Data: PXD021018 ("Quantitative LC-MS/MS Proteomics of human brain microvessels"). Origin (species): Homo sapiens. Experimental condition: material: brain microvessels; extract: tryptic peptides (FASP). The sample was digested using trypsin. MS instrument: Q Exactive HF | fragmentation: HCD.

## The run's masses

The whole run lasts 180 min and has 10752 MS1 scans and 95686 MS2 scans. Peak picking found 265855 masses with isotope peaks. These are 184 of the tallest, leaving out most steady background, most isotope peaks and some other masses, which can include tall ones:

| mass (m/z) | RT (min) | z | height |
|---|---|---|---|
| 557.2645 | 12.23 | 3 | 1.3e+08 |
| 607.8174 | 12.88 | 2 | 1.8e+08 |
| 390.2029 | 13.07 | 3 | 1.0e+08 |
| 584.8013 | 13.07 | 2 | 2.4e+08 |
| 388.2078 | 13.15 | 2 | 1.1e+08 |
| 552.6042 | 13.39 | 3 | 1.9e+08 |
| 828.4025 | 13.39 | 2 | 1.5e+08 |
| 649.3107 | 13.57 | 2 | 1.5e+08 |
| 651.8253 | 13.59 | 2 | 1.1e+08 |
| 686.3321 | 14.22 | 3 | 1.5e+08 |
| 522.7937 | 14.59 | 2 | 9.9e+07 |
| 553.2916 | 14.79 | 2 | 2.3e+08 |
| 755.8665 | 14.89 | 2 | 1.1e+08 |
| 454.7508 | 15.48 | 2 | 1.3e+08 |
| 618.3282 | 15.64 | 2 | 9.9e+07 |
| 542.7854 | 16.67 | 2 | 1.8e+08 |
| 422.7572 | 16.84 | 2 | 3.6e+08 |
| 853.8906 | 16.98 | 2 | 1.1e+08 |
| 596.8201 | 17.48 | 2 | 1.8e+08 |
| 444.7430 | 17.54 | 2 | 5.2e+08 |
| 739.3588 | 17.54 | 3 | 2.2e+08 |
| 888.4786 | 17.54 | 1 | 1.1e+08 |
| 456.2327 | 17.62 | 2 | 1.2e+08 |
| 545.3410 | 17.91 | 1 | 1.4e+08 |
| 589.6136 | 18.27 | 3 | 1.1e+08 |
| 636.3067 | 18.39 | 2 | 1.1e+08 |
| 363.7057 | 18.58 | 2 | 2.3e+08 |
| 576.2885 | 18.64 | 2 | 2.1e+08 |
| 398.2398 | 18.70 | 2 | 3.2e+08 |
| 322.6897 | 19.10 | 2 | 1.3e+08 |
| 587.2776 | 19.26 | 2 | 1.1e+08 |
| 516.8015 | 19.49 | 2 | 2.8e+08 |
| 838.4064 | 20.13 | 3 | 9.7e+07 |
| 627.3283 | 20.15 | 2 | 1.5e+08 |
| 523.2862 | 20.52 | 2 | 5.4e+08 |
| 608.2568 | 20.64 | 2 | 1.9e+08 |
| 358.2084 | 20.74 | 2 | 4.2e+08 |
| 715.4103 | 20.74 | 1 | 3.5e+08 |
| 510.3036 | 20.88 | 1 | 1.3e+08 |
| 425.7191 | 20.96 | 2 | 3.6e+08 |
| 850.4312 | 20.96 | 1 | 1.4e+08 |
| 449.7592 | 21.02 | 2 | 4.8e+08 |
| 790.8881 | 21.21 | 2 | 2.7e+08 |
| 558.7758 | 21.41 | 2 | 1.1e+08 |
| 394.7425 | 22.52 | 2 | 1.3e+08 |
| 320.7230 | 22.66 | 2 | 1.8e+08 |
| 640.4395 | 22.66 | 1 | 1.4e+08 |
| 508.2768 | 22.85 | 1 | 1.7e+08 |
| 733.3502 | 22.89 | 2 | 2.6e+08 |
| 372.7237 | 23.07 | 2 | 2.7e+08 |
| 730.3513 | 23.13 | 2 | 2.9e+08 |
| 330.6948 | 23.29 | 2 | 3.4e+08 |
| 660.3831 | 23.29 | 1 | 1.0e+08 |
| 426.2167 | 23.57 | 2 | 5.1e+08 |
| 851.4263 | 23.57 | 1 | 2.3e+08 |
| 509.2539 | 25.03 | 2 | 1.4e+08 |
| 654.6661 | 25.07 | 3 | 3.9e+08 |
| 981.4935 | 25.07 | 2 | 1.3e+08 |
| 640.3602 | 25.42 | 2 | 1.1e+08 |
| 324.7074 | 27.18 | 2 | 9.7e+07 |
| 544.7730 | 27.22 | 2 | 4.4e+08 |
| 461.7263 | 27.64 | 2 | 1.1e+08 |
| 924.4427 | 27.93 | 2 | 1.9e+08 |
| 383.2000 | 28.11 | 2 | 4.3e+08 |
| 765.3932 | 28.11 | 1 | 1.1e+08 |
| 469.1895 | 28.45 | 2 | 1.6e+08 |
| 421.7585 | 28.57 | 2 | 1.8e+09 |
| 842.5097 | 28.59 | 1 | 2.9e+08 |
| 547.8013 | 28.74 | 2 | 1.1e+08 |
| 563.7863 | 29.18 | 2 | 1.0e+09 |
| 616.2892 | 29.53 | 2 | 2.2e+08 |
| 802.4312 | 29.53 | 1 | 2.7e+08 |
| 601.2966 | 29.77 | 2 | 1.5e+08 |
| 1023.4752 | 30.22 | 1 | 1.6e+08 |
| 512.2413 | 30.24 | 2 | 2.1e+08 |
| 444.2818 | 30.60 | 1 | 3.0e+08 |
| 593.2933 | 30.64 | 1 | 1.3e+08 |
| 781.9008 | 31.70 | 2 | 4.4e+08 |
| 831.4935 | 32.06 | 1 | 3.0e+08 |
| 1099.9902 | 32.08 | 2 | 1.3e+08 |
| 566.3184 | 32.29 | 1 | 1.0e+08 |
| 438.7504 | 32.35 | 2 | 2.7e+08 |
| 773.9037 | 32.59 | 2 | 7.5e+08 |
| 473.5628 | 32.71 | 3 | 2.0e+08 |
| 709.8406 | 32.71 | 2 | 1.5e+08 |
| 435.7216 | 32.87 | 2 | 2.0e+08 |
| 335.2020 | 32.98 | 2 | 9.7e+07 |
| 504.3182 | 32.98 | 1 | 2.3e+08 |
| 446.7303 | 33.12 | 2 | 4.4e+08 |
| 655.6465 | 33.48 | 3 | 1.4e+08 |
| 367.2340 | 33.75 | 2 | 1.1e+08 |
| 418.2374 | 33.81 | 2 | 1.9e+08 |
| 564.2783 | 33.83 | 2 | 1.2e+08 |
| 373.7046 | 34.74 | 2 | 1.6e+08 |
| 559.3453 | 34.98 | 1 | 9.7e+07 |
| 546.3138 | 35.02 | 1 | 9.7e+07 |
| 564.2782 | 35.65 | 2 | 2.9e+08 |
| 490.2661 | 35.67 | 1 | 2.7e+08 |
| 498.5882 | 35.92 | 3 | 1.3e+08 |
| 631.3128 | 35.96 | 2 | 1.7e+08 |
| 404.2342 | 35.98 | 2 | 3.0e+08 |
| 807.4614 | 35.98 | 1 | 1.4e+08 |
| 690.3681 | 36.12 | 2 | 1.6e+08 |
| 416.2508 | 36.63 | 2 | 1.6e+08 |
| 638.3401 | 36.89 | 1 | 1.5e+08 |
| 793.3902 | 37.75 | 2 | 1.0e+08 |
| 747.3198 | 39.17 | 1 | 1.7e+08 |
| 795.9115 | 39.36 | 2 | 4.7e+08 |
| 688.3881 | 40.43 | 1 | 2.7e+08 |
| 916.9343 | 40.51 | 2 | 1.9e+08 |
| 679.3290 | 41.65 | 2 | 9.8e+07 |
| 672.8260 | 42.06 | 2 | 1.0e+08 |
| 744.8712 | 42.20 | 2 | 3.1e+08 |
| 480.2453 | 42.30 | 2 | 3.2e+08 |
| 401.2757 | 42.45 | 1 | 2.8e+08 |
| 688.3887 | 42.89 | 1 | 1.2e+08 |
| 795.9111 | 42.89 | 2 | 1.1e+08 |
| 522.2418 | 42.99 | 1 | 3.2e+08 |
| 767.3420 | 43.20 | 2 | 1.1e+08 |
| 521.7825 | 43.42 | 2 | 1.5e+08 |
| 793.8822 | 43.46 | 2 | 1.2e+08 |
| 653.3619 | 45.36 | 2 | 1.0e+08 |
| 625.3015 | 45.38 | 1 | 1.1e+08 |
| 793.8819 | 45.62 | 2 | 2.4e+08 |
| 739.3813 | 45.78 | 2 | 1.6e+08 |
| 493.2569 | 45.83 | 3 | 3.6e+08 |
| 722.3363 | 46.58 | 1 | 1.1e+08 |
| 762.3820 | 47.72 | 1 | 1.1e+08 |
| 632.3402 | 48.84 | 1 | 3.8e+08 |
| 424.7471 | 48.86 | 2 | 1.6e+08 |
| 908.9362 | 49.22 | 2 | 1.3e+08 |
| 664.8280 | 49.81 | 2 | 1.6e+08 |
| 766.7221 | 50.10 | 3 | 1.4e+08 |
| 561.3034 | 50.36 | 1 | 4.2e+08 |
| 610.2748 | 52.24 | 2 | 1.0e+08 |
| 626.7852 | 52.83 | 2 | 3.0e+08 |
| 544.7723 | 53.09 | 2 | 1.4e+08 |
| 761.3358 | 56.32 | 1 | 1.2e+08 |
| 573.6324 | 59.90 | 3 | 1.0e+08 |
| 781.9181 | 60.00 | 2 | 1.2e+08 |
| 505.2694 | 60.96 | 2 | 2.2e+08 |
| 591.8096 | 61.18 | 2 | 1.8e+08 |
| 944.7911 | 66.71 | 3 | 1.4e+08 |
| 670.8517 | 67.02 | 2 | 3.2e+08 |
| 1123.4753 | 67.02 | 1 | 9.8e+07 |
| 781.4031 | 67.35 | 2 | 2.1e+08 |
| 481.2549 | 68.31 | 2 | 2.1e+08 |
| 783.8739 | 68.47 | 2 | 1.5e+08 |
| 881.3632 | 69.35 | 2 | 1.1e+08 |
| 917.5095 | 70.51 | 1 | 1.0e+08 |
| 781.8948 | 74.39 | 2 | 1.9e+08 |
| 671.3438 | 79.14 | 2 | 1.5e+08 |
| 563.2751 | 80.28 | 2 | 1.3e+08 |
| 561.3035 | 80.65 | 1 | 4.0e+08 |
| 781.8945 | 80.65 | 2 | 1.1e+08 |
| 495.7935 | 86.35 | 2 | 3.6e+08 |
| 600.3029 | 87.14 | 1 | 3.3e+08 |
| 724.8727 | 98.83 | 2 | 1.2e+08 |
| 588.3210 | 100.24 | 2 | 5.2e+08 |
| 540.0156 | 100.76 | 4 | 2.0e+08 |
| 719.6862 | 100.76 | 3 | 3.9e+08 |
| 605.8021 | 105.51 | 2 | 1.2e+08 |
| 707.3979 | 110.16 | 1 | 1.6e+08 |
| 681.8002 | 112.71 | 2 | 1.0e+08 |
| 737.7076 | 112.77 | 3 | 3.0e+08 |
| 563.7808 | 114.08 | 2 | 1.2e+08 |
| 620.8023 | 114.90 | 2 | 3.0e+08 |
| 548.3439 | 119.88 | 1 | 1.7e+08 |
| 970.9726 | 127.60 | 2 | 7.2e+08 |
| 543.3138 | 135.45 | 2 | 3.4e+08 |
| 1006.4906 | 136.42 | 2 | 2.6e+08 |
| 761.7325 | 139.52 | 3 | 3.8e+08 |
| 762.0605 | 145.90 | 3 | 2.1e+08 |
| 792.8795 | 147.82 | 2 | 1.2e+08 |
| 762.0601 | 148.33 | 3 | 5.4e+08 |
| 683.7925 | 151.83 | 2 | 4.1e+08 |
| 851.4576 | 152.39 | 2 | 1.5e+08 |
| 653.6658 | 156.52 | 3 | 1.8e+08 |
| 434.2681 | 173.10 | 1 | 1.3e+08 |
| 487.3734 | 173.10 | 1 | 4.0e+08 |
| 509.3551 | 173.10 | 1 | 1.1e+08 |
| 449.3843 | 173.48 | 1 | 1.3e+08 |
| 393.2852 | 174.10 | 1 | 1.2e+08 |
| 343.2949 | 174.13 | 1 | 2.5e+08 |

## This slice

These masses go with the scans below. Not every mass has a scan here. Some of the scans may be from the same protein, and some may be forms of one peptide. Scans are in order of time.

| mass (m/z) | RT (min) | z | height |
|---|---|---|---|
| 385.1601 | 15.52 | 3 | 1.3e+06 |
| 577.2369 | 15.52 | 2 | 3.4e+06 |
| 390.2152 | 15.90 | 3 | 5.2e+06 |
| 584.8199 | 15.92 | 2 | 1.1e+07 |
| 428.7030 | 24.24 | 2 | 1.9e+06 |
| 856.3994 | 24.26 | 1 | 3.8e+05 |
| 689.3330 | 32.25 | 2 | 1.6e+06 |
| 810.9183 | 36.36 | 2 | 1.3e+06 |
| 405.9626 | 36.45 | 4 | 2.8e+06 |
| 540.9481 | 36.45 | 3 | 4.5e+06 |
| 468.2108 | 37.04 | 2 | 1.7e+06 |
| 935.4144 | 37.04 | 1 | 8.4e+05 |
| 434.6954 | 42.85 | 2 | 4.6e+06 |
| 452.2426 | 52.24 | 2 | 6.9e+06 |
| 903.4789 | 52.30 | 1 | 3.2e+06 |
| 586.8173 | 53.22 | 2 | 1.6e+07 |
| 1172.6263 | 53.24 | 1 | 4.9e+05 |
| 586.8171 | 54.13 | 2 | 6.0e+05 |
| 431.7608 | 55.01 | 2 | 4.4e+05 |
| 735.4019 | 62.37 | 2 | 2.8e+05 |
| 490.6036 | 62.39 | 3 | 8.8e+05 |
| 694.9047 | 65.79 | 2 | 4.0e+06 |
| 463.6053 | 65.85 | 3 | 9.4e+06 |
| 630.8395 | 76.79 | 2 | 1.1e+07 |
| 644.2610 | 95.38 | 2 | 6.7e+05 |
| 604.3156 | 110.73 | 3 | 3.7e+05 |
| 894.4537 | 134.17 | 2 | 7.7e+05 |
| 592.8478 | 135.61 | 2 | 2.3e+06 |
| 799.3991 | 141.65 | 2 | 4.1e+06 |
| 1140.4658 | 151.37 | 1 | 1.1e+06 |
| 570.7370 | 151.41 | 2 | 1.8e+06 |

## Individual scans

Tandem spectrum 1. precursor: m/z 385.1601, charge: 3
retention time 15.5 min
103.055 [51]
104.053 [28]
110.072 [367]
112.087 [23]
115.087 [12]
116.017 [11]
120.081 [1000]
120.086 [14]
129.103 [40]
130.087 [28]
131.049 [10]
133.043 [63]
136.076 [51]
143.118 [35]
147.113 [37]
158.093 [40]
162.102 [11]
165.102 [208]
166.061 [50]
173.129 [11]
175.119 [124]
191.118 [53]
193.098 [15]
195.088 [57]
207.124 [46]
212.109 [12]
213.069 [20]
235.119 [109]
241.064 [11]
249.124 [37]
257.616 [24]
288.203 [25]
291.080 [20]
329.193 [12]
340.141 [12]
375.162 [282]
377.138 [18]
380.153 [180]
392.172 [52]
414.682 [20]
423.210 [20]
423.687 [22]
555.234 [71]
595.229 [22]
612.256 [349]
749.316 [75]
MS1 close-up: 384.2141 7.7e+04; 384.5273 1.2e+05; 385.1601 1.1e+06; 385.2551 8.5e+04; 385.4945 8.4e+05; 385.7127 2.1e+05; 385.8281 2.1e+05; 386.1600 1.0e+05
Candidate: FC[+57.0215]PHGYGC[+57.0215]R
ID confidence: 99%
Protein: Laminin subunit alpha-5 (LAMA5, O15230)
Matched peaks: 110.07 Imm-H | 112.09 Imm-R-NH3 | 120.08 Imm-F | 133.04 Imm-C(cam) | 136.08 Imm-Y | 158.09 y1-NH3 | 175.12 y1 | 195.09 HG internal | 207.12 PH-CO internal | 235.12 PH internal | 375.16 y6²⁺ | 392.17 y3 | 423.69 y7²⁺ | 555.23 y4 | 595.23 y5-NH3 | 612.26 y5 | 749.32 y6

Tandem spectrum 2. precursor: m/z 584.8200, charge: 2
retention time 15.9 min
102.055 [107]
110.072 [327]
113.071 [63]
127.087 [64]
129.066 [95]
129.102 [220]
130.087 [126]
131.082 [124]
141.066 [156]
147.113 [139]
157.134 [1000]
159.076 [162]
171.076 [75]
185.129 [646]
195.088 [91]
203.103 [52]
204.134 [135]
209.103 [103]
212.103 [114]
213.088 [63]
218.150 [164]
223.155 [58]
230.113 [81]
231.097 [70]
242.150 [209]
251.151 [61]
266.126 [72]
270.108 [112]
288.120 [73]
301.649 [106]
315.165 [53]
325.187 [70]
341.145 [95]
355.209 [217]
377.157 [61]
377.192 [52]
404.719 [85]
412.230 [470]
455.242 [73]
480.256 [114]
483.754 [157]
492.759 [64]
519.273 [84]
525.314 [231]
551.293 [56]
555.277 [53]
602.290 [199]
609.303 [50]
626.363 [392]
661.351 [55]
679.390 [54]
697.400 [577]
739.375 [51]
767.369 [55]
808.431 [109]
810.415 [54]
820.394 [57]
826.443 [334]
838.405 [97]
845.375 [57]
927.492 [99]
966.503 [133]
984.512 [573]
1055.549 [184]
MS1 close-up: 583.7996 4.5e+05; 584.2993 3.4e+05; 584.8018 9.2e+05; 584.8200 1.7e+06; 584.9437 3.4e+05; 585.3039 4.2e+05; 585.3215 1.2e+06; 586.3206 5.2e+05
Candidate: LAGTEATLGHAK
ID confidence: 99%
Protein: Laminin subunit alpha-5 (LAMA5, O15230)
Matched peaks: 102.06 Imm-E | 110.07 Imm-H | 129.07 AG internal | 129.10 y1-H2O | 130.09 y1-NH3 | 131.08 GT-CO internal | 141.07 GT-H2O internal | 147.11 y1 | 157.13 a2 | 159.08 GT internal | 185.13 b2 | 195.09 GH internal | 203.10 TE-CO internal | 209.10 HA internal | 212.10 AGT-H2O internal | 213.09 TE-H2O internal | 218.15 y2 | 230.11 AGT internal | 231.10 TE internal | 242.15 b3 | 266.13 GHA internal | 270.11 GTE-H2O internal | 288.12 GTE internal | 325.19 b4-H2O | 355.21 y3 | 404.72 y8-H2O²⁺ | 412.23 y4 | 455.24 y9-H2O²⁺ | 483.75 y10-H2O²⁺ | 492.76 y10²⁺ | 519.27 y11-H2O²⁺ | 525.31 y5 | 626.36 y6 | 679.39 y7-H2O | 697.40 y7 | 808.43 y8-H2O | 826.44 y8 | 927.49 y9 | 966.50 y10-H2O | 984.51 y10 | 1055.55 y11

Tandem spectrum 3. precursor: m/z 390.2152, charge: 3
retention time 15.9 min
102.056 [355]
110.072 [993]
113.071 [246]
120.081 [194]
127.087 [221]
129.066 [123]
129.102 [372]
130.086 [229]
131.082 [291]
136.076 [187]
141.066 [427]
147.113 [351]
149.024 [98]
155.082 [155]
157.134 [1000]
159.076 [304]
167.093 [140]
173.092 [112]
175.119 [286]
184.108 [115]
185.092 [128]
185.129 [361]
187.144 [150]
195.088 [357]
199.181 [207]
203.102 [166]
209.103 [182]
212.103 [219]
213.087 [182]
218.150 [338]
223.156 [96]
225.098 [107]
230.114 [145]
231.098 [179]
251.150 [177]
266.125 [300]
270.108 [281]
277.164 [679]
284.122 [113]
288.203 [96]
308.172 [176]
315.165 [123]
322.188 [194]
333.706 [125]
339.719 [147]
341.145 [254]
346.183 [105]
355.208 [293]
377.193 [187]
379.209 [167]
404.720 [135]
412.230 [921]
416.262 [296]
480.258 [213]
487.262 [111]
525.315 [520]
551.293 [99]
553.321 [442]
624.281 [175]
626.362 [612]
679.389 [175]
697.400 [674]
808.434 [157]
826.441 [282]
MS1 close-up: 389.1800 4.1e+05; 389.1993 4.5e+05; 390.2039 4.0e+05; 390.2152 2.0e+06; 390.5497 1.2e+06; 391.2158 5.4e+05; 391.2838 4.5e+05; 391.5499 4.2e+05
The same neutral mass as scan 2, at another charge and at about the same time. Shared peaks include scan 2's y1, y2, y3, y4, y5, y6, y7 and y8.
Candidate: LAGTEATLGHAK
ID confidence: 99%
Protein: Laminin subunit alpha-5 (LAMA5, O15230)
Matched peaks: 102.06 Imm-E | 110.07 Imm-H | 129.07 AG internal | 129.10 y1-H2O | 130.09 y1-NH3 | 131.08 GT-CO internal | 141.07 GT-H2O internal | 147.11 y1 | 155.08 AT-H2O internal | 157.13 a2 | 159.08 GT internal | 167.09 GH-CO internal | 173.09 AT internal | 185.13 b2 | 195.09 GH internal | 203.10 TE-CO internal | 209.10 HA internal | 212.10 AGT-H2O internal | 213.09 TE-H2O internal | 218.15 y2 | 230.11 AGT internal | 231.10 TE internal | 266.13 GHA internal | 308.17 LGH internal | 355.21 y3 | 379.21 LGHA internal | 404.72 y8-H2O²⁺ | 412.23 y4 | 525.32 y5 | 626.36 y6 | 679.39 y7-H2O | 697.40 y7 | 808.43 y8-H2O | 826.44 y8

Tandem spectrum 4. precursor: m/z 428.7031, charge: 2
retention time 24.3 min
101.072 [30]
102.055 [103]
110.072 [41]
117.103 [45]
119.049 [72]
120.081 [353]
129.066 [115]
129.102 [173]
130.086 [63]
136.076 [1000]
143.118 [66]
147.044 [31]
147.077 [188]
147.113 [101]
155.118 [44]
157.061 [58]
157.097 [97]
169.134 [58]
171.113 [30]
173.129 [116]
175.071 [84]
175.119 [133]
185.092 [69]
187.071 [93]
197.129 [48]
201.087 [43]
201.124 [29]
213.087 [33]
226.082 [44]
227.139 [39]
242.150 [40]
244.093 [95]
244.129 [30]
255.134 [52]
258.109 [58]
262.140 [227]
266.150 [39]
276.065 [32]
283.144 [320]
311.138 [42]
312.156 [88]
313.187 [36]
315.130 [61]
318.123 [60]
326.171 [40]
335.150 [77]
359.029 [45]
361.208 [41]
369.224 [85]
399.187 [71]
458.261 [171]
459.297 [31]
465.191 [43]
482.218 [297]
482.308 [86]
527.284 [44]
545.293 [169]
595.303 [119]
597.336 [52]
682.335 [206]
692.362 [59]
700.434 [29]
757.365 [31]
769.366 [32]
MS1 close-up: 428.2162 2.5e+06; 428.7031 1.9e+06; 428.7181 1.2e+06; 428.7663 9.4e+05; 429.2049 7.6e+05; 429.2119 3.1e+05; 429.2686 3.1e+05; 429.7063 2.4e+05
Candidate: SSSLFC[+57.0215]R
ID confidence: 99%
Protein: Laminin subunit alpha-5 (LAMA5, O15230)
Matched peaks: 120.08 Imm-F | 147.08 a2 | 157.06 b2-H2O | 175.07 b2 | 175.12 y1 | 244.09 b3-H2O | 318.12 y2-NH3 | 335.15 y2 | 465.19 y3-NH3 | 482.22 y3 | 595.30 y4 | 682.34 y5 | 769.37 y6

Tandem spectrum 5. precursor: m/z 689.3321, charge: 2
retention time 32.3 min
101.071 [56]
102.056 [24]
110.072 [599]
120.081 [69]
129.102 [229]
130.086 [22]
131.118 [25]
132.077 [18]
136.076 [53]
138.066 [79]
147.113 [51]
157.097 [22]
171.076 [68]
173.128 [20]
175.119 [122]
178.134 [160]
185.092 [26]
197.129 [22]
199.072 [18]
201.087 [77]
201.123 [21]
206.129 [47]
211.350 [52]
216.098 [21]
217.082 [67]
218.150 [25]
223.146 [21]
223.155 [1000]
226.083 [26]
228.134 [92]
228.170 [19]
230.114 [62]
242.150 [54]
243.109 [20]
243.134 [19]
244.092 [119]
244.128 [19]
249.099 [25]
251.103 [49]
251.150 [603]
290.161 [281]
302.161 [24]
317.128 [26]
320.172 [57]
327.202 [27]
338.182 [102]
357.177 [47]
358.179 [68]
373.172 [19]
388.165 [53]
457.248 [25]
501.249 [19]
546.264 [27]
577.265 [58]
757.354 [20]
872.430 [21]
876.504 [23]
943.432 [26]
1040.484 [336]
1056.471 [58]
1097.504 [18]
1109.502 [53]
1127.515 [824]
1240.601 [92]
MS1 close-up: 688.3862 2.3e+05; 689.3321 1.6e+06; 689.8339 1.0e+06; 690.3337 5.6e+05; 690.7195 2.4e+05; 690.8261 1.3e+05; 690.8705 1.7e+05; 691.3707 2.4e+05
Candidate: HISPSSSSLFC[+57.0215]R
ID confidence: 80%
Protein: Laminin subunit alpha-5 (LAMA5, O15230), if the peptide is right
Matched peaks: 110.07 Imm-H | 120.08 Imm-F | 157.10 SP-CO internal | 173.13 IS-CO internal | 175.12 y1 | 185.09 SP internal | 201.12 IS internal | 223.16 a2 | 251.15 b2 | 320.17 b3-H2O | 338.18 b3 | 943.43 y8 | 1040.48 y9 | 1109.50 y10-H2O | 1127.52 y10 | 1240.60 y11

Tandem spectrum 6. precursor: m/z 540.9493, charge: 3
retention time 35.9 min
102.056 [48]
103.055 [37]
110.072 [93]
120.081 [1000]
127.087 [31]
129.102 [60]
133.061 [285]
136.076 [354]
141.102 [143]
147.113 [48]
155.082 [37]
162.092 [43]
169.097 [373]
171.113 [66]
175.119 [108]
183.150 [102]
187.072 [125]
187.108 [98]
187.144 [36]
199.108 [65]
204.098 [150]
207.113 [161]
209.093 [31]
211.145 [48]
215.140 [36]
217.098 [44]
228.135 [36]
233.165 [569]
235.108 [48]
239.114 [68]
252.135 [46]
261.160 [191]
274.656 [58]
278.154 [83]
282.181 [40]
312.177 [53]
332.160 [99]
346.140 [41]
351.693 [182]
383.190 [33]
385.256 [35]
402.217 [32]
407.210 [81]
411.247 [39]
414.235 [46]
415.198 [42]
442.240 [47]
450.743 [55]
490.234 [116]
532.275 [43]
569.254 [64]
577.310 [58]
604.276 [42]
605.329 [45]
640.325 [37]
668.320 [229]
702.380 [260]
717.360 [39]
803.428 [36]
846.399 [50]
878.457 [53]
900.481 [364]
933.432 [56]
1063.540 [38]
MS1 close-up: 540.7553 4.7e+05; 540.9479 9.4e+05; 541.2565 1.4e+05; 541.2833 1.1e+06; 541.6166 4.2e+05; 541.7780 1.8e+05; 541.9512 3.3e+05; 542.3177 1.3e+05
Candidate: FLEPAYPTPGHVHR
ID confidence: 99%
Protein: Laminin subunit alpha-5 (LAMA5, O15230)
Matched peaks: 102.06 Imm-E | 110.07 Imm-H | 120.08 Imm-F | 127.09 PG-CO internal | 136.08 Imm-Y | 141.10 PA-CO internal | 155.08 PG internal | 169.10 PA internal | 171.11 PT-CO internal | 175.12 y1 | 199.11 PT internal | 207.11 AY-CO internal | 233.17 a2 | 235.11 AY internal | 261.16 b2 | 274.66 y4²⁺ | 312.18 y2 | 332.16 PAY internal | 351.69 y6²⁺ | 402.22 y7²⁺ | 411.25 y3 | 450.74 y8²⁺ | 532.28 y9²⁺ | 605.33 y5 | 702.38 y6 | 803.43 y7 | 900.48 y8 | 1063.54 y9

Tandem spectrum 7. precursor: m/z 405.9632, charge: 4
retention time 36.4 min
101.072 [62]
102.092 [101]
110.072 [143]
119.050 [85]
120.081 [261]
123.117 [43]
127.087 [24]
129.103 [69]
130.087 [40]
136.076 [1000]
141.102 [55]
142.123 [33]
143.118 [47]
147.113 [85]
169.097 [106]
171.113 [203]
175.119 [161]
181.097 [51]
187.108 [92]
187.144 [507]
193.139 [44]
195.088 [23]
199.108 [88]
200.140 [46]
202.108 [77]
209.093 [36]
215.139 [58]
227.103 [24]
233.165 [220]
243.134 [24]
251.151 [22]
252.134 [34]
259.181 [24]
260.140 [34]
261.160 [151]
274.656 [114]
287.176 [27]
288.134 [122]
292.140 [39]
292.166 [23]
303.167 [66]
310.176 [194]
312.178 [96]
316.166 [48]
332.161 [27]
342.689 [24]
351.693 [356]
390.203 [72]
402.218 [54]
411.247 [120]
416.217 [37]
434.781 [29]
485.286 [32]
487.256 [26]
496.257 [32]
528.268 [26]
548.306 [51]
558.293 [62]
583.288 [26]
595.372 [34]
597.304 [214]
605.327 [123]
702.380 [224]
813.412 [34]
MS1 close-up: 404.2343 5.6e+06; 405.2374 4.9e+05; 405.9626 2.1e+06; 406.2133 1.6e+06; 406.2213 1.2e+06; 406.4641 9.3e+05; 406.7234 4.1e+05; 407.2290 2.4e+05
The same neutral mass as scan 6, at another charge. The peaks in common include that scan's y1, y2, y3, y4²⁺, y5, y6, y6²⁺ and y7²⁺.
Candidate: FLEPAYPTPGHVHR
ID confidence: 99%
Protein: Laminin subunit alpha-5 (LAMA5, O15230)
Matched peaks: 110.07 Imm-H | 120.08 Imm-F | 136.08 Imm-Y | 141.10 PA-CO internal | 169.10 PA internal | 171.11 PT-CO internal | 175.12 y1 | 181.10 PT-H2O internal | 195.09 GH internal | 199.11 PT internal | 209.09 EP-H2O internal | 215.14 LE-CO internal | 227.10 EP internal | 233.17 a2 | 243.13 LE internal | 261.16 b2 | 274.66 y4²⁺ | 292.14 PGH internal | 303.17 y5²⁺ | 312.18 y2 | 332.16 PAY internal | 351.69 y6²⁺ | 390.20 b3 | 402.22 y7²⁺ | 411.25 y3 | 487.26 b4 | 528.27 PGHVH internal | 548.31 y4 | 558.29 b5 | 605.33 y5 | 702.38 y6

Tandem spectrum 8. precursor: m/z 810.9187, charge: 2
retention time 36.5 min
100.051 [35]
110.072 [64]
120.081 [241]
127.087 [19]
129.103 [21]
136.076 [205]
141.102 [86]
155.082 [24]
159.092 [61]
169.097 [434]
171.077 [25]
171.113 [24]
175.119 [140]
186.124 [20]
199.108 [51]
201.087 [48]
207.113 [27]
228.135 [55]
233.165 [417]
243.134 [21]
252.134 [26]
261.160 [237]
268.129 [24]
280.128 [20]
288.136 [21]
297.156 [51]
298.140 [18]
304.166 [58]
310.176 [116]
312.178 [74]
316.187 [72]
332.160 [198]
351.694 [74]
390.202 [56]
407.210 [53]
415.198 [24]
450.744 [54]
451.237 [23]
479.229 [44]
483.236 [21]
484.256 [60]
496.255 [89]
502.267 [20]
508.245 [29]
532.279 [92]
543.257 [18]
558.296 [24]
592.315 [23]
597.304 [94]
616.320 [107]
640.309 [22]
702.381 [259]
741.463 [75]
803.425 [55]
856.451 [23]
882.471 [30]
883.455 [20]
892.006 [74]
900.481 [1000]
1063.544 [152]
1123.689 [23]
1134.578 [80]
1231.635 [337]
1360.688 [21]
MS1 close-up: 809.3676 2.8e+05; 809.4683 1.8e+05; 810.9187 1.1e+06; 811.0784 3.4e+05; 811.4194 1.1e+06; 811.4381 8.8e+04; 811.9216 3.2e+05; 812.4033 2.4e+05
Same neutral mass as scan 7, at another charge and at about the same time. Shared peaks include scan 7's b2, b3, b5, y1, y2 and y6.
Candidate: FLEPAYPTPGHVHR
ID confidence: 99%
Protein: Laminin subunit alpha-5 (LAMA5, O15230)
Matched peaks: 110.07 Imm-H | 120.08 Imm-F | 127.09 PG-CO internal | 136.08 Imm-Y | 141.10 PA-CO internal | 155.08 PG internal | 169.10 PA internal | 171.11 PT-CO internal | 175.12 y1 | 199.11 PT internal | 233.17 a2 | 243.13 LE internal | 261.16 b2 | 280.13 EPA-H2O internal | 298.14 EPA internal | 312.18 y2 | 332.16 PAY internal | 390.20 b3 | 450.74 y8²⁺ | 532.28 y9²⁺ | 558.30 b5 | 616.32 y11²⁺ | 702.38 y6 | 803.43 y7 | 882.47 y8-H2O | 883.46 y8-NH3 | 900.48 y8 | 1063.54 y9 | 1134.58 y10 | 1231.64 y11 | 1360.69 y12

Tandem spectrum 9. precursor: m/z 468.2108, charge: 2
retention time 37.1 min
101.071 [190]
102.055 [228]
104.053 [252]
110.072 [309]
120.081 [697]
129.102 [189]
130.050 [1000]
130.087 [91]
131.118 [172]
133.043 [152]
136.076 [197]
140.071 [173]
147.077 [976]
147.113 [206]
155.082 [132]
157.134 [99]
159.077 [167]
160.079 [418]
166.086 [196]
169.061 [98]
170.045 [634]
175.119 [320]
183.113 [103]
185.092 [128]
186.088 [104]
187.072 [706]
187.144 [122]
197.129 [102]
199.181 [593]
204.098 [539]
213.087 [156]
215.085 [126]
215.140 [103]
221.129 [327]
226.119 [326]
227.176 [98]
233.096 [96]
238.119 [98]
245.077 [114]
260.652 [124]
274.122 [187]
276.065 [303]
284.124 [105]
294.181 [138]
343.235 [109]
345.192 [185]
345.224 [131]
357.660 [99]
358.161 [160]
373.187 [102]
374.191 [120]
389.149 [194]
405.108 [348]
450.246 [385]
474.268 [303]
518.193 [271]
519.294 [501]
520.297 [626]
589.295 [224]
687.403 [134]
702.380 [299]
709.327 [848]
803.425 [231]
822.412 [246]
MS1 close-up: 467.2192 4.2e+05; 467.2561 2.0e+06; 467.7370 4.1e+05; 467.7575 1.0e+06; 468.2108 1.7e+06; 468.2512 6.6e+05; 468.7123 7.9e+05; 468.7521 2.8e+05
Candidate: LC[+57.0215]DELTGQ
ID confidence: 95%
Protein: Laminin subunit alpha-5 (LAMA5, O15230)
Matched peaks: 101.07 Imm-Q | 102.06 Imm-E | 130.05 y1-NH3 | 133.04 Imm-C(cam) | 147.08 y1 | 186.09 y2-H2O | 187.07 y2-NH3 | 204.10 y2 | 274.12 b2 | 358.16 DEL internal | 389.15 b3 | 405.11 C[+57.0215]DE internal | 518.19 b4

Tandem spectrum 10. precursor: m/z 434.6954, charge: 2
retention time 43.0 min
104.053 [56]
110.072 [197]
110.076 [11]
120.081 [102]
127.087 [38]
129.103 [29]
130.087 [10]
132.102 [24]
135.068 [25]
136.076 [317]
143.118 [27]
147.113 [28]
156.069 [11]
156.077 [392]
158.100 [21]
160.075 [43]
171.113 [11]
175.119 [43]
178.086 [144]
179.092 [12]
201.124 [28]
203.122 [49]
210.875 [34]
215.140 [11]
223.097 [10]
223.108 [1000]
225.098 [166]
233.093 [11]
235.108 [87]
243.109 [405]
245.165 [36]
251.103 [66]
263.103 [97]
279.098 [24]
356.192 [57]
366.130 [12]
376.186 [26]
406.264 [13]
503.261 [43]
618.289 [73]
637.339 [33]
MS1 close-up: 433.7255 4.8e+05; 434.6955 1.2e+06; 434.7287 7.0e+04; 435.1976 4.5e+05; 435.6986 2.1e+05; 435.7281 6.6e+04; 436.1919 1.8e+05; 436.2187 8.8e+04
Candidate: SYDFISH
ID confidence: 98%
Protein: Laminin subunit alpha-5 (LAMA5, O15230)
Matched peaks: 110.07 Imm-H | 120.08 Imm-F | 136.08 Imm-Y | 156.08 y1 | 201.12 IS internal | 223.11 a2 | 225.10 y2-H2O | 233.09 b2-H2O | 235.11 DF-CO internal | 243.11 y2 | 251.10 b2 | 263.10 DF internal | 279.10 YD internal | 356.19 y3 | 366.13 b3 | 376.19 DFI internal | 503.26 y4 | 618.29 y5

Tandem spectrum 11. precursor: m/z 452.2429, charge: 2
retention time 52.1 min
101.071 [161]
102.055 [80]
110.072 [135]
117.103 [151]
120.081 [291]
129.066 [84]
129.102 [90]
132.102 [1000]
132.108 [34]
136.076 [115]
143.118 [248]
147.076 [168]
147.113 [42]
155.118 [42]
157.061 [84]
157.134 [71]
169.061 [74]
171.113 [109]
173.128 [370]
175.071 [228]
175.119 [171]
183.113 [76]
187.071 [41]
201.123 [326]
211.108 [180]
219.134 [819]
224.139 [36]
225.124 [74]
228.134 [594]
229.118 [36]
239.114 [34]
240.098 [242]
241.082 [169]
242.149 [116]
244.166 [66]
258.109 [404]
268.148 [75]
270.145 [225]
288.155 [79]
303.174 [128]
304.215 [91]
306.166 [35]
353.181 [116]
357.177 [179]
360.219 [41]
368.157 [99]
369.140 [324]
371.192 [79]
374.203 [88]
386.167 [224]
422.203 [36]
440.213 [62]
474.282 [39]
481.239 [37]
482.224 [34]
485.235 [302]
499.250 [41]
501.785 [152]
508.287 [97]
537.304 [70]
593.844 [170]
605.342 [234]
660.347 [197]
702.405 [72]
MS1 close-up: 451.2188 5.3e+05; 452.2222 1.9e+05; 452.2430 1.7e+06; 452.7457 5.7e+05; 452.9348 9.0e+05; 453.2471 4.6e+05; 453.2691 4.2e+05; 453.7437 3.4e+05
Candidate: VQEQLSSL
ID confidence: 99%
Protein: Laminin subunit alpha-5 (LAMA5, O15230)
Matched peaks: 101.07 Imm-Q | 102.06 Imm-E | 132.10 y1 | 201.12 y2-H2O | 211.11 b2-NH3 | 219.13 y2 | 228.13 b2 | 288.16 y3-H2O | 306.17 y3 | 353.18 EQL-H2O internal | 357.18 b3 | 368.16 QEQ-H2O internal | 371.19 EQL internal | 386.17 QEQ internal | 485.24 b4 | 499.25 QEQL internal

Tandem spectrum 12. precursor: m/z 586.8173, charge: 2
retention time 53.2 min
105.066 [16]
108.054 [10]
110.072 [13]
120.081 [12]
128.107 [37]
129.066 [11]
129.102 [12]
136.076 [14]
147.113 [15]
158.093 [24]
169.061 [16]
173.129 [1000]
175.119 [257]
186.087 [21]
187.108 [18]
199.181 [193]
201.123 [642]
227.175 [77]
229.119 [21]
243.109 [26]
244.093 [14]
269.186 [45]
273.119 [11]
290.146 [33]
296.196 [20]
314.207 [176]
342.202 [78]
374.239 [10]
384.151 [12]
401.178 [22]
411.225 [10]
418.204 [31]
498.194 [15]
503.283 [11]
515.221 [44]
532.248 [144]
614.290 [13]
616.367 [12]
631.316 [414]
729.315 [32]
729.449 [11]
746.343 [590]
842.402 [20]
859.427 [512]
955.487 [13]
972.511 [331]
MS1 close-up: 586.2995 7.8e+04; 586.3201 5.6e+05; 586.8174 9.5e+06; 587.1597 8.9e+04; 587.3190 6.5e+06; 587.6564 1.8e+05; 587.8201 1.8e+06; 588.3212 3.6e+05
Candidate: SIILDVNQDR
ID confidence: 99%
Protein: Laminin subunit alpha-5 (LAMA5, O15230)
Matched peaks: 158.09 y1-NH3 | 173.13 a2 | 175.12 y1 | 199.18 II-CO internal | 201.12 b2 | 227.18 II internal | 229.12 LD internal | 243.11 NQ internal | 244.09 QD internal | 273.12 y2-NH3 | 290.15 y2 | 296.20 b3-H2O | 314.21 b3 | 342.20 ILD internal | 401.18 y3-NH3 | 418.20 y3 | 515.22 y4-NH3 | 532.25 y4 | 614.29 y5-NH3 | 631.32 y5 | 729.32 y6-NH3 | 746.34 y6 | 842.40 y7-NH3 | 859.43 y7 | 955.49 y8-NH3 | 972.51 y8

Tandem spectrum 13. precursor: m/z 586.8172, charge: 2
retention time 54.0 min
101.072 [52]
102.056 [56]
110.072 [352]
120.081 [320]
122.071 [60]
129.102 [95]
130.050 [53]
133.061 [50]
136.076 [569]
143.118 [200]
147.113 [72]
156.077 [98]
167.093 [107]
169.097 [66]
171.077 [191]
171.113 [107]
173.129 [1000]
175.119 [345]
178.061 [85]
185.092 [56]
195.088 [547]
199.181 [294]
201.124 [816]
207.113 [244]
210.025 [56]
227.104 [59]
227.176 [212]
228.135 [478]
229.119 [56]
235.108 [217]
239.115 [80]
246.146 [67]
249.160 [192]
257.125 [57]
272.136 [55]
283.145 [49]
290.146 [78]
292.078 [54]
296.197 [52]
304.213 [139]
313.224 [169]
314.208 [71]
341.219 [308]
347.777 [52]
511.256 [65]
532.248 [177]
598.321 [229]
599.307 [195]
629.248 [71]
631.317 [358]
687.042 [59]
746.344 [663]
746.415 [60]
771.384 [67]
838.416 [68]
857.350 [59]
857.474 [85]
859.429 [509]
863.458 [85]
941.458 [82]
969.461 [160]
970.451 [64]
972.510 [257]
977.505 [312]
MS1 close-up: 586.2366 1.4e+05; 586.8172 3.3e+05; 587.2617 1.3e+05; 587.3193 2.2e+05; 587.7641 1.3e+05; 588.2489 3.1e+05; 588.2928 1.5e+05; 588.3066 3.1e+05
The same precursor as scan 12. Recurring here: scan 12's b3, y1, y2, y4, y5, y6, y7 and y8.
Candidate: SIILDVNQDR
ID confidence: 99%
Protein: Laminin subunit alpha-5 (LAMA5, O15230)
Matched peaks: 101.07 Imm-Q | 173.13 a2 | 175.12 y1 | 201.12 b2 | 272.14 y2-H2O | 290.15 y2 | 296.20 b3-H2O | 314.21 b3 | 532.25 y4 | 631.32 y5 | 746.34 y6 | 859.43 y7 | 972.51 y8

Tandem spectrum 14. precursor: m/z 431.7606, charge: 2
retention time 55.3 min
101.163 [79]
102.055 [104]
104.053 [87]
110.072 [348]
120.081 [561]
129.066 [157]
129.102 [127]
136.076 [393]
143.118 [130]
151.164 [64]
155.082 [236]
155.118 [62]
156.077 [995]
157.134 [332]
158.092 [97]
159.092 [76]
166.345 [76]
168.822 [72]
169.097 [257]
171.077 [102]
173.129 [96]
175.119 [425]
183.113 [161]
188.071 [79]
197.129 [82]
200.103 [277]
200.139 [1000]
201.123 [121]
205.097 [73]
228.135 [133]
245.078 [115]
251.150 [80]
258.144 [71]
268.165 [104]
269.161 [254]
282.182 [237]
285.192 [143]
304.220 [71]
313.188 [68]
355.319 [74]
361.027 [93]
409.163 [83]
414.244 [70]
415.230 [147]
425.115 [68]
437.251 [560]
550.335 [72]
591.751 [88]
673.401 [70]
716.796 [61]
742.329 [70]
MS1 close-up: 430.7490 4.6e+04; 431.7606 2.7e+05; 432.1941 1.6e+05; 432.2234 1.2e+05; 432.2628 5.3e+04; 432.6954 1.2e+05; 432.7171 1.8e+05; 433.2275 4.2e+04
Candidate: AGALLPAIH
ID confidence: 99%
Protein: Laminin subunit alpha-5 (LAMA5, O15230)
Matched peaks: 110.07 Imm-H | 129.07 b2 | 156.08 y1 | 200.10 b3 | 251.15 y2-H2O | 269.16 y2 | 282.18 LPA internal | 285.19 a4 | 313.19 b4 | 437.25 y4 | 550.34 y5

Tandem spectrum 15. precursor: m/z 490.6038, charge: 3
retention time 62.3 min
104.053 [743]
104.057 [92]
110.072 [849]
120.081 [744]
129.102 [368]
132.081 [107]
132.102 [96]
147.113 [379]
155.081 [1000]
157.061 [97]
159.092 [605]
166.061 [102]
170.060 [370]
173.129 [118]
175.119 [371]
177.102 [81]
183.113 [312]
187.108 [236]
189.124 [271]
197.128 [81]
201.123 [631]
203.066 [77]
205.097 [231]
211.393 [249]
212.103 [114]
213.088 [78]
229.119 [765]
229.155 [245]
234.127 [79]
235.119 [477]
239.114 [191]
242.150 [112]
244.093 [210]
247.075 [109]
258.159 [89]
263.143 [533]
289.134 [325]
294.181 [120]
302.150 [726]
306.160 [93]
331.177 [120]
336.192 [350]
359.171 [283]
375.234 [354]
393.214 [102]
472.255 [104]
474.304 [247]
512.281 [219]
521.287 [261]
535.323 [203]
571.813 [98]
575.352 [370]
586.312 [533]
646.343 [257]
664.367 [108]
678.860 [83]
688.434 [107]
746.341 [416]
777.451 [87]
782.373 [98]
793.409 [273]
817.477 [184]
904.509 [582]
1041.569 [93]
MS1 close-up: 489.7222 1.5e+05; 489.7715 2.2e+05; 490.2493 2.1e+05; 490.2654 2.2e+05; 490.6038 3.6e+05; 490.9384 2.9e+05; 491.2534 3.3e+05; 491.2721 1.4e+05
Candidate: LDVTHSELTVTVR
ID confidence: 99%
Protein: Laminin subunit alpha-5 (LAMA5, O15230)
Matched peaks: 110.07 Imm-H | 175.12 y1 | 201.12 a2 | 229.12 b2 | 375.23 y3 | 474.30 y4 | 512.28 y9-H2O²⁺ | 521.29 y9²⁺ | 571.81 y10²⁺ | 575.35 y5 | 678.86 y12²⁺ | 688.43 y6 | 782.37 b7 | 817.48 y7 | 904.51 y8 | 1041.57 y9

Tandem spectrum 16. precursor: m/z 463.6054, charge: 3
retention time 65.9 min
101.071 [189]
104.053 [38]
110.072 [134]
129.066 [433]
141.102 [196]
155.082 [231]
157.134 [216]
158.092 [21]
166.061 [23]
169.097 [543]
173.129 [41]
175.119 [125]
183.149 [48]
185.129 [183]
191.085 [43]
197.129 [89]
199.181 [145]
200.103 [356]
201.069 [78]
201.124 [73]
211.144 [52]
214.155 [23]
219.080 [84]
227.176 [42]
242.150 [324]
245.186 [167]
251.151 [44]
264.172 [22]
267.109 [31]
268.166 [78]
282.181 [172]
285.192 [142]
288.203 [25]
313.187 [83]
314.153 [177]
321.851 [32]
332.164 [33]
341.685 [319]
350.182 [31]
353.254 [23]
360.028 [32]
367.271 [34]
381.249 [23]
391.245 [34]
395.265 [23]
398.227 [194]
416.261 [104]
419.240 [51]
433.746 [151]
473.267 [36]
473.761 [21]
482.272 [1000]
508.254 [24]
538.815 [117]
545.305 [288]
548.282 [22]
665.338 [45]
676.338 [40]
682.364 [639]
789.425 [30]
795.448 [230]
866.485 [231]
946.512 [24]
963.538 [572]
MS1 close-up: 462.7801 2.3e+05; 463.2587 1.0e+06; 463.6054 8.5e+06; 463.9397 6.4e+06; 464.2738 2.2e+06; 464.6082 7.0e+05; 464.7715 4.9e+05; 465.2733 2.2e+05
Against scan 14, the neutral mass is about 526.29 Da heavier. Recurring here: scan 14's b2, b3 and b4. Shifted by that mass: scan 14's y1 to 682.36 (y5 here), y2 to 795.45 (y6 here), y4 to 963.54 (y8 here).
Candidate: AGALLPAIHEQLR
ID confidence: 99%
Protein: Laminin subunit alpha-5 (LAMA5, O15230)
Matched peaks: 101.07 a2 | 110.07 Imm-H | 129.07 b2 | 141.10 PA-CO internal | 157.13 AL-CO internal | 158.09 y1-NH3 | 169.10 PA internal | 175.12 y1 | 183.15 LP-CO internal | 185.13 AL internal | 199.18 LL-CO internal | 200.10 b3 | 211.14 LP internal | 214.16 QL-CO internal | 227.18 LL internal | 242.15 QL internal | 251.15 IH internal | 267.11 HE internal | 282.18 LPA internal | 285.19 a4 | 288.20 y2 | 313.19 b4 | 341.69 y5²⁺ | 395.27 ALLP internal | 398.23 y6²⁺ | 416.26 y3 | 419.24 PAIH internal | 433.75 y7²⁺ | 473.27 y8-H2O²⁺ | 473.76 y8-NH3²⁺ | 482.27 y8²⁺ | 508.25 IHEQ internal | 538.82 y9²⁺ | 545.31 y4 | 548.28 PAIHE internal | 665.34 y5-NH3 | 676.34 PAIHEQ internal | 682.36 y5 | 795.45 y6 | 866.49 y7 | 946.51 y8-NH3 | 963.54 y8

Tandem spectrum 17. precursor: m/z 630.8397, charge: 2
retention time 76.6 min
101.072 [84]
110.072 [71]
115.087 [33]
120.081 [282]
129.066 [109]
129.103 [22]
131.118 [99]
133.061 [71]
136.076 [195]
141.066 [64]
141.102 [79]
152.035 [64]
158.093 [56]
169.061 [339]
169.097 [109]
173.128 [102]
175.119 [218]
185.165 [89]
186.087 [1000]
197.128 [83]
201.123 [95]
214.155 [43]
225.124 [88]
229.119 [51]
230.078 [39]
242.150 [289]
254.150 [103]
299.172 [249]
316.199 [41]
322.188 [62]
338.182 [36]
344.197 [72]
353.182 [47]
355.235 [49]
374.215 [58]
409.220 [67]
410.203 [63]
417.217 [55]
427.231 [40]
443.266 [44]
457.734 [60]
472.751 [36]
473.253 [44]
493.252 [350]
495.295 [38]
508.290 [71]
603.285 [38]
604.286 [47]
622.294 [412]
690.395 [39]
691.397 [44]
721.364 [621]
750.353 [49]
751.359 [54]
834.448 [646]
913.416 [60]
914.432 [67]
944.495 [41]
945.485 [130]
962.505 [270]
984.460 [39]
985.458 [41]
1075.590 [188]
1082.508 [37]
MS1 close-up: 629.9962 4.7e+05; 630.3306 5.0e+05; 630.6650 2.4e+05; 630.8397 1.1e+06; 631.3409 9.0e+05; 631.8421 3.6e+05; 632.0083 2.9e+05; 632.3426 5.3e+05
Candidate: GQLQLVEGNFR
ID confidence: 99%
Protein: Laminin subunit alpha-5 (LAMA5, O15230)
Matched peaks: 101.07 Imm-Q | 120.08 Imm-F | 158.09 a2 | 169.06 b2-NH3 | 175.12 y1 | 186.09 b2 | 201.12 VE-CO internal | 214.16 QL-CO internal | 229.12 VE internal | 242.15 QL internal | 299.17 b3 | 322.19 y2 | 355.24 LQL internal | 409.22 b4-H2O | 410.20 b4-NH3 | 427.23 b4 | 472.75 y8-H2O²⁺ | 493.25 y4 | 604.29 y5-H2O | 622.29 y5 | 721.36 y6 | 834.45 y7 | 944.50 y8-H2O | 945.49 y8-NH3 | 962.51 y8 | 1075.59 y9

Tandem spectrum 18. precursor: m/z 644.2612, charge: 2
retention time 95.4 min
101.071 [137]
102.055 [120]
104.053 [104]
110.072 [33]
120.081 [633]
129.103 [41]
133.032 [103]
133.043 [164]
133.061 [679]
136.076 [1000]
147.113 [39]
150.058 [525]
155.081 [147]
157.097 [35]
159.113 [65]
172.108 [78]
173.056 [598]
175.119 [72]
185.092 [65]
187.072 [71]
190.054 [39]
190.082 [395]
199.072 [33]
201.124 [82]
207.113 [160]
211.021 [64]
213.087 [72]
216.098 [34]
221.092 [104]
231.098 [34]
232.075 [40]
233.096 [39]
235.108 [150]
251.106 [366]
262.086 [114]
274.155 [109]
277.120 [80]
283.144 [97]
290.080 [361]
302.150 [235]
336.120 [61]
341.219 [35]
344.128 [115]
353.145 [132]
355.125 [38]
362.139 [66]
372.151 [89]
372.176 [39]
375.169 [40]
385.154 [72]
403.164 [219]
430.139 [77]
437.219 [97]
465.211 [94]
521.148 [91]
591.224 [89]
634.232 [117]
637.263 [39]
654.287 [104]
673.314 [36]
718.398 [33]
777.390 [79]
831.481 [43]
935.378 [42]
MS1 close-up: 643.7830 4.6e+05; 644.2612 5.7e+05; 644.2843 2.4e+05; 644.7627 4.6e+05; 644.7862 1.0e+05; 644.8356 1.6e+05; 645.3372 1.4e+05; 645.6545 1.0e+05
Candidate: C[+57.0215]EIC[+57.0215]APGFYGN
ID confidence: 99%
Protein: Laminin subunit alpha-5 (LAMA5, O15230)
Matched peaks: 102.06 Imm-E | 120.08 Imm-F | 133.04 a1 | 133.06 y1 | 136.08 Imm-Y | 155.08 PG internal | 173.06 y2-NH3 | 190.08 y2 | 221.09 YG internal | 232.08 C[+57.0215]A internal | 262.09 a2 | 290.08 b2 | 302.15 PGF internal | 336.12 y3-NH3 | 353.15 y3 | 375.17 a3 | 385.15 b3-H2O | 403.16 b3 | 465.21 PGFY internal | 634.23 b5 | 637.26 y6-NH3 | 654.29 y6 | 935.38 b8

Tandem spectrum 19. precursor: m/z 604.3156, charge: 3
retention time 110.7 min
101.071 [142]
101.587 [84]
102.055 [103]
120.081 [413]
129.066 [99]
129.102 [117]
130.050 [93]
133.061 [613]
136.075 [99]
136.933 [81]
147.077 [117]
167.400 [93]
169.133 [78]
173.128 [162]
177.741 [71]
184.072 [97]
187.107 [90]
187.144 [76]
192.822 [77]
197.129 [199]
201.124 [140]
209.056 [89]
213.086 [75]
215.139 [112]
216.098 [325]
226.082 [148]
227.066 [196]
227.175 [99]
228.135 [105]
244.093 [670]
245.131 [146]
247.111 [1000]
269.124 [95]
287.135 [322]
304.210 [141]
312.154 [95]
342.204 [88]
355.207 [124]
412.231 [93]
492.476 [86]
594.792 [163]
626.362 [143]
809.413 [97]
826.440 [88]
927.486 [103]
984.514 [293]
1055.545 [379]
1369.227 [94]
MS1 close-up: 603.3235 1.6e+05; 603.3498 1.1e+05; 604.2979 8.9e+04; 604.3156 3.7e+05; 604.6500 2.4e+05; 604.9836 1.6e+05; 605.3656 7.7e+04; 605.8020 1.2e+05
Relative to scan 2, the neutral mass is about 642.30 Da heavier. The peaks in common include scan 2's y3, y4, y6, y8, y9, y10 and y11.
Candidate: DQASQLLAGTEATLGHAK
ID confidence: 90%
Protein: Laminin subunit alpha-5 (LAMA5, O15230)
Matched peaks: 101.07 Imm-Q | 102.06 Imm-E | 129.10 y1-H2O | 201.12 y2-NH3 | 216.10 a2 | 226.08 b2-H2O | 227.07 b2-NH3 | 244.09 b2 | 287.14 a3 | 355.21 y3 | 412.23 y4 | 626.36 y6 | 809.41 b8-H2O | 826.44 y8 | 927.49 y9 | 984.51 y10 | 1055.55 y11

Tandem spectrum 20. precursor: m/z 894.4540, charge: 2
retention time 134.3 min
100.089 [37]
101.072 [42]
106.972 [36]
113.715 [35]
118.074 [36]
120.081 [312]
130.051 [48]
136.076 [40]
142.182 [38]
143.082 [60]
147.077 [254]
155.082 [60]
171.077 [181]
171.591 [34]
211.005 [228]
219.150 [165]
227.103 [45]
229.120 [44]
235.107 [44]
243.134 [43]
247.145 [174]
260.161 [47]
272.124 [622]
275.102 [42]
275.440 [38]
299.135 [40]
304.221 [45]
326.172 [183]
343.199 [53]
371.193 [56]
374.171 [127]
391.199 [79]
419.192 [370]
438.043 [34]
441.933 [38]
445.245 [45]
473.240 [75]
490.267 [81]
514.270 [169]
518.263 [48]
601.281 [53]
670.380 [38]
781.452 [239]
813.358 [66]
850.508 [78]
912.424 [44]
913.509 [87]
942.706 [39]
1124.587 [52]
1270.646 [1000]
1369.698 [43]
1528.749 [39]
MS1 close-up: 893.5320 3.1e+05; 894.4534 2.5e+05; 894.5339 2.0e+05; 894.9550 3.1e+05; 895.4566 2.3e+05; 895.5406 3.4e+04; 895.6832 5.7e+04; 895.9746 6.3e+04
Candidate: GDVFVPMESRPDVVLQ
ID confidence: 90%
Protein: Laminin subunit alpha-5 (LAMA5, O15230)
Matched peaks: 101.07 Imm-Q | 120.08 Imm-F | 130.05 y1-NH3 | 147.08 y1 | 219.15 VF-CO internal | 243.13 y2-NH3 | 247.15 VF internal | 260.16 y2 | 272.12 b3 | 391.20 a4 | 419.19 b4 | 490.27 a5 | 518.26 b5 | 601.28 PMESR internal | 670.38 y6 | 913.51 y8 | 1270.65 y11 | 1369.70 y12 | 1528.75 b14

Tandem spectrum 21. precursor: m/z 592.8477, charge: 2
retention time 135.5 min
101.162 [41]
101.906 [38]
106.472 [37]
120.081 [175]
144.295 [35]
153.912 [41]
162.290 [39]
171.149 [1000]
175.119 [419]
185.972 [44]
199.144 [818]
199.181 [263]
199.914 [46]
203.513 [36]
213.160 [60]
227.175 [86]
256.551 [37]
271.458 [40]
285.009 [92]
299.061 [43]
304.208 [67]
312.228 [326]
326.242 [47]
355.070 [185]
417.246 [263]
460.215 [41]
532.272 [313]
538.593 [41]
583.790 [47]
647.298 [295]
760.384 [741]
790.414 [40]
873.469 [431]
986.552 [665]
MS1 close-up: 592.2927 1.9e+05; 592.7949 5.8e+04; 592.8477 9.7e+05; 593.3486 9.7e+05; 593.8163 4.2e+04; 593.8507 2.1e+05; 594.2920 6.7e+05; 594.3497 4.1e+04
Candidate: VVLLLDDLER
ID confidence: 99%
Protein: Laminin subunit alpha-5 (LAMA5, O15230)
Matched peaks: 171.15 a2 | 175.12 y1 | 199.14 b2 | 199.18 LL-CO internal | 213.16 VL internal | 227.18 LL internal | 312.23 b3 | 326.24 VLL internal | 417.25 y3 | 532.27 y4 | 647.30 y5 | 760.38 y6 | 873.47 y7 | 986.55 y8

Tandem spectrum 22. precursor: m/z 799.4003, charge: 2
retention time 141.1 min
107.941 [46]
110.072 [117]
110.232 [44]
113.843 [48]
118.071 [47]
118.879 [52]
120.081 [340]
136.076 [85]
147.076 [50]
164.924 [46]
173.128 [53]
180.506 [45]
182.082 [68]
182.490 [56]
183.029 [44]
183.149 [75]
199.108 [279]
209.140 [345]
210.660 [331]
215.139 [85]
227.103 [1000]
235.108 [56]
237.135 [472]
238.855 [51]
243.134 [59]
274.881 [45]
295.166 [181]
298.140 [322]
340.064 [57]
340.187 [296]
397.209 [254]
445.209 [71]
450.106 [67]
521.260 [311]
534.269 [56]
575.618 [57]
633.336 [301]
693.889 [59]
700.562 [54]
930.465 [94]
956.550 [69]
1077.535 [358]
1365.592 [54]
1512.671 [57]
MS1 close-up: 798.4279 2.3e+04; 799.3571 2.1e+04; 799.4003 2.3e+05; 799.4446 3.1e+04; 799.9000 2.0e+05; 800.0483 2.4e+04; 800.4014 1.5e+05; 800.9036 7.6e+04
Candidate: HVPEAVPEAFPELY
ID confidence: 99%
Protein: Laminin subunit alpha-5 (LAMA5, O15230)
Matched peaks: 110.07 Imm-H | 120.08 Imm-F | 136.08 Imm-Y | 182.08 y1 | 199.11 PE-CO internal | 209.14 a2 | 215.14 EL-CO internal | 227.10 PE internal | 237.14 b2 | 243.13 EL internal | 295.17 y2 | 298.14 PEA internal | 340.19 PEL internal | 397.21 VPEA internal | 445.21 PEAF internal | 521.26 y4 | 534.27 b5 | 633.34 b6 | 930.47 b9 | 1077.54 b10

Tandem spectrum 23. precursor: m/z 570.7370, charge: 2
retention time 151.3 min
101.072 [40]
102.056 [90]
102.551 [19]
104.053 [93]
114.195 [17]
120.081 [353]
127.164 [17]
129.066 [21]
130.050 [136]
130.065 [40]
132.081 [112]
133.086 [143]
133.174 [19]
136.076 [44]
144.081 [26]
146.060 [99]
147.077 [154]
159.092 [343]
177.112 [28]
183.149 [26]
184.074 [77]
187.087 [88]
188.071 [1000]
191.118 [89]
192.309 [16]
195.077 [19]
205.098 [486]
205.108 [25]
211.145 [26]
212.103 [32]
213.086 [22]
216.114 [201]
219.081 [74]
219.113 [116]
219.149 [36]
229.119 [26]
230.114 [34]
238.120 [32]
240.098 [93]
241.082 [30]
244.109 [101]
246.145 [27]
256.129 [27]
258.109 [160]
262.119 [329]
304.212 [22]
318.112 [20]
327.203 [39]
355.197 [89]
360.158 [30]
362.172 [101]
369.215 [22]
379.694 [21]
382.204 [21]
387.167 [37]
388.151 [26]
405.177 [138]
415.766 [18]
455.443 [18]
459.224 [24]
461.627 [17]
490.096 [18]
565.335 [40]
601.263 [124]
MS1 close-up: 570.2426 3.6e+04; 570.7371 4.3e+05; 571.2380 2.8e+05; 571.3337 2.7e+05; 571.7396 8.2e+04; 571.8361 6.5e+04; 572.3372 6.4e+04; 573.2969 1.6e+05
Candidate: QEFVDMEGW
ID confidence: 95%
Protein: Laminin subunit alpha-5 (LAMA5, O15230)
Matched peaks: 101.07 a1 | 102.06 Imm-E | 104.05 Imm-M | 120.08 Imm-F | 159.09 Imm-W | 187.09 y1-H2O | 205.10 y1 | 230.11 a2 | 240.10 b2-H2O | 241.08 b2-NH3 | 244.11 y2-H2O | 258.11 b2 | 262.12 y2 | 318.11 MEG internal | 362.17 FVD internal | 387.17 b3-H2O | 388.15 b3-NH3 | 405.18 b3 | 601.26 b5-H2O

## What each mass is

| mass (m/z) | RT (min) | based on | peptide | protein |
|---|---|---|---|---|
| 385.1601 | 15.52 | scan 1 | FC[+57.0215]PHGYGC[+57.0215]R | LAMA5 |
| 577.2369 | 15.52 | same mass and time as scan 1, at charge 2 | FC[+57.0215]PHGYGC[+57.0215]R | LAMA5 |
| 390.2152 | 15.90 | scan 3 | LAGTEATLGHAK | LAMA5 |
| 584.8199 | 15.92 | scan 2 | LAGTEATLGHAK | LAMA5 |
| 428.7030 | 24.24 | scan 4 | SSSLFC[+57.0215]R | LAMA5 |
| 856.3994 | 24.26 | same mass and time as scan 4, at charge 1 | SSSLFC[+57.0215]R | LAMA5 |
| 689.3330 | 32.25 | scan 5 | HISPSSSSLFC[+57.0215]R (uncertain) | LAMA5, if the peptide is right |
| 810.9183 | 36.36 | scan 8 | FLEPAYPTPGHVHR | LAMA5 |
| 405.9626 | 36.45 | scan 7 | FLEPAYPTPGHVHR | LAMA5 |
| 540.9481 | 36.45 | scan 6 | FLEPAYPTPGHVHR | LAMA5 |
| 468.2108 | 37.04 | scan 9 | LC[+57.0215]DELTGQ | LAMA5 |
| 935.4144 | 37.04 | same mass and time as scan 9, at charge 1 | LC[+57.0215]DELTGQ | LAMA5 |
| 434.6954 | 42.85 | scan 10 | SYDFISH | LAMA5 |
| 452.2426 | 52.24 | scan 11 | VQEQLSSL | LAMA5 |
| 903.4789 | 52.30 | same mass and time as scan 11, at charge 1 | VQEQLSSL | LAMA5 |
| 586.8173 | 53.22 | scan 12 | SIILDVNQDR | LAMA5 |
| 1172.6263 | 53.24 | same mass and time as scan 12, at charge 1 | SIILDVNQDR | LAMA5 |
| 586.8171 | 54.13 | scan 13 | SIILDVNQDR | LAMA5 |
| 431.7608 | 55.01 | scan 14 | AGALLPAIH | LAMA5 |
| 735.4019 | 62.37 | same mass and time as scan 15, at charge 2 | LDVTHSELTVTVR | LAMA5 |
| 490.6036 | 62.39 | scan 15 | LDVTHSELTVTVR | LAMA5 |
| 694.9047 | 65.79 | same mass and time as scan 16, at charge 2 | AGALLPAIHEQLR | LAMA5 |
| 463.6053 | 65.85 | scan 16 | AGALLPAIHEQLR | LAMA5 |
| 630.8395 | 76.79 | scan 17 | GQLQLVEGNFR | LAMA5 |
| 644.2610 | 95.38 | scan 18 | C[+57.0215]EIC[+57.0215]APGFYGN | LAMA5 |
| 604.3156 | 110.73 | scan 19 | DQASQLLAGTEATLGHAK | LAMA5 |
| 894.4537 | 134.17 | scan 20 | GDVFVPMESRPDVVLQ | LAMA5 |
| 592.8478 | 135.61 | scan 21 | VVLLLDDLER | LAMA5 |
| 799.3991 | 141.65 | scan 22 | HVPEAVPEAFPELY | LAMA5 |
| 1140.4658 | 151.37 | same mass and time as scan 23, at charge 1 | QEFVDMEGW | LAMA5 |
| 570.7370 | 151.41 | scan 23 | QEFVDMEGW | LAMA5 |

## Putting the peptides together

- Scans 1, 2, 3, 4, 6, 7, 8, 9, 10, 11, 12, 13, 14, 15, 16, 17, 18, 19, 20, 21, 22 and 23: 18 peptides of Laminin subunit alpha-5 (LAMA5, O15230). These scans cover residues 1333-1341, 1352-1364, 1397-1403, 1415-1421, 1490-1497, 1645-1653, 1680-1693, 1723-1738, 1746-1770, 2003-2013, 2171-2193, 2259-2276, 2352-2359 and 2504-2513 of its 3695 residues. Scan 5 may belong here too.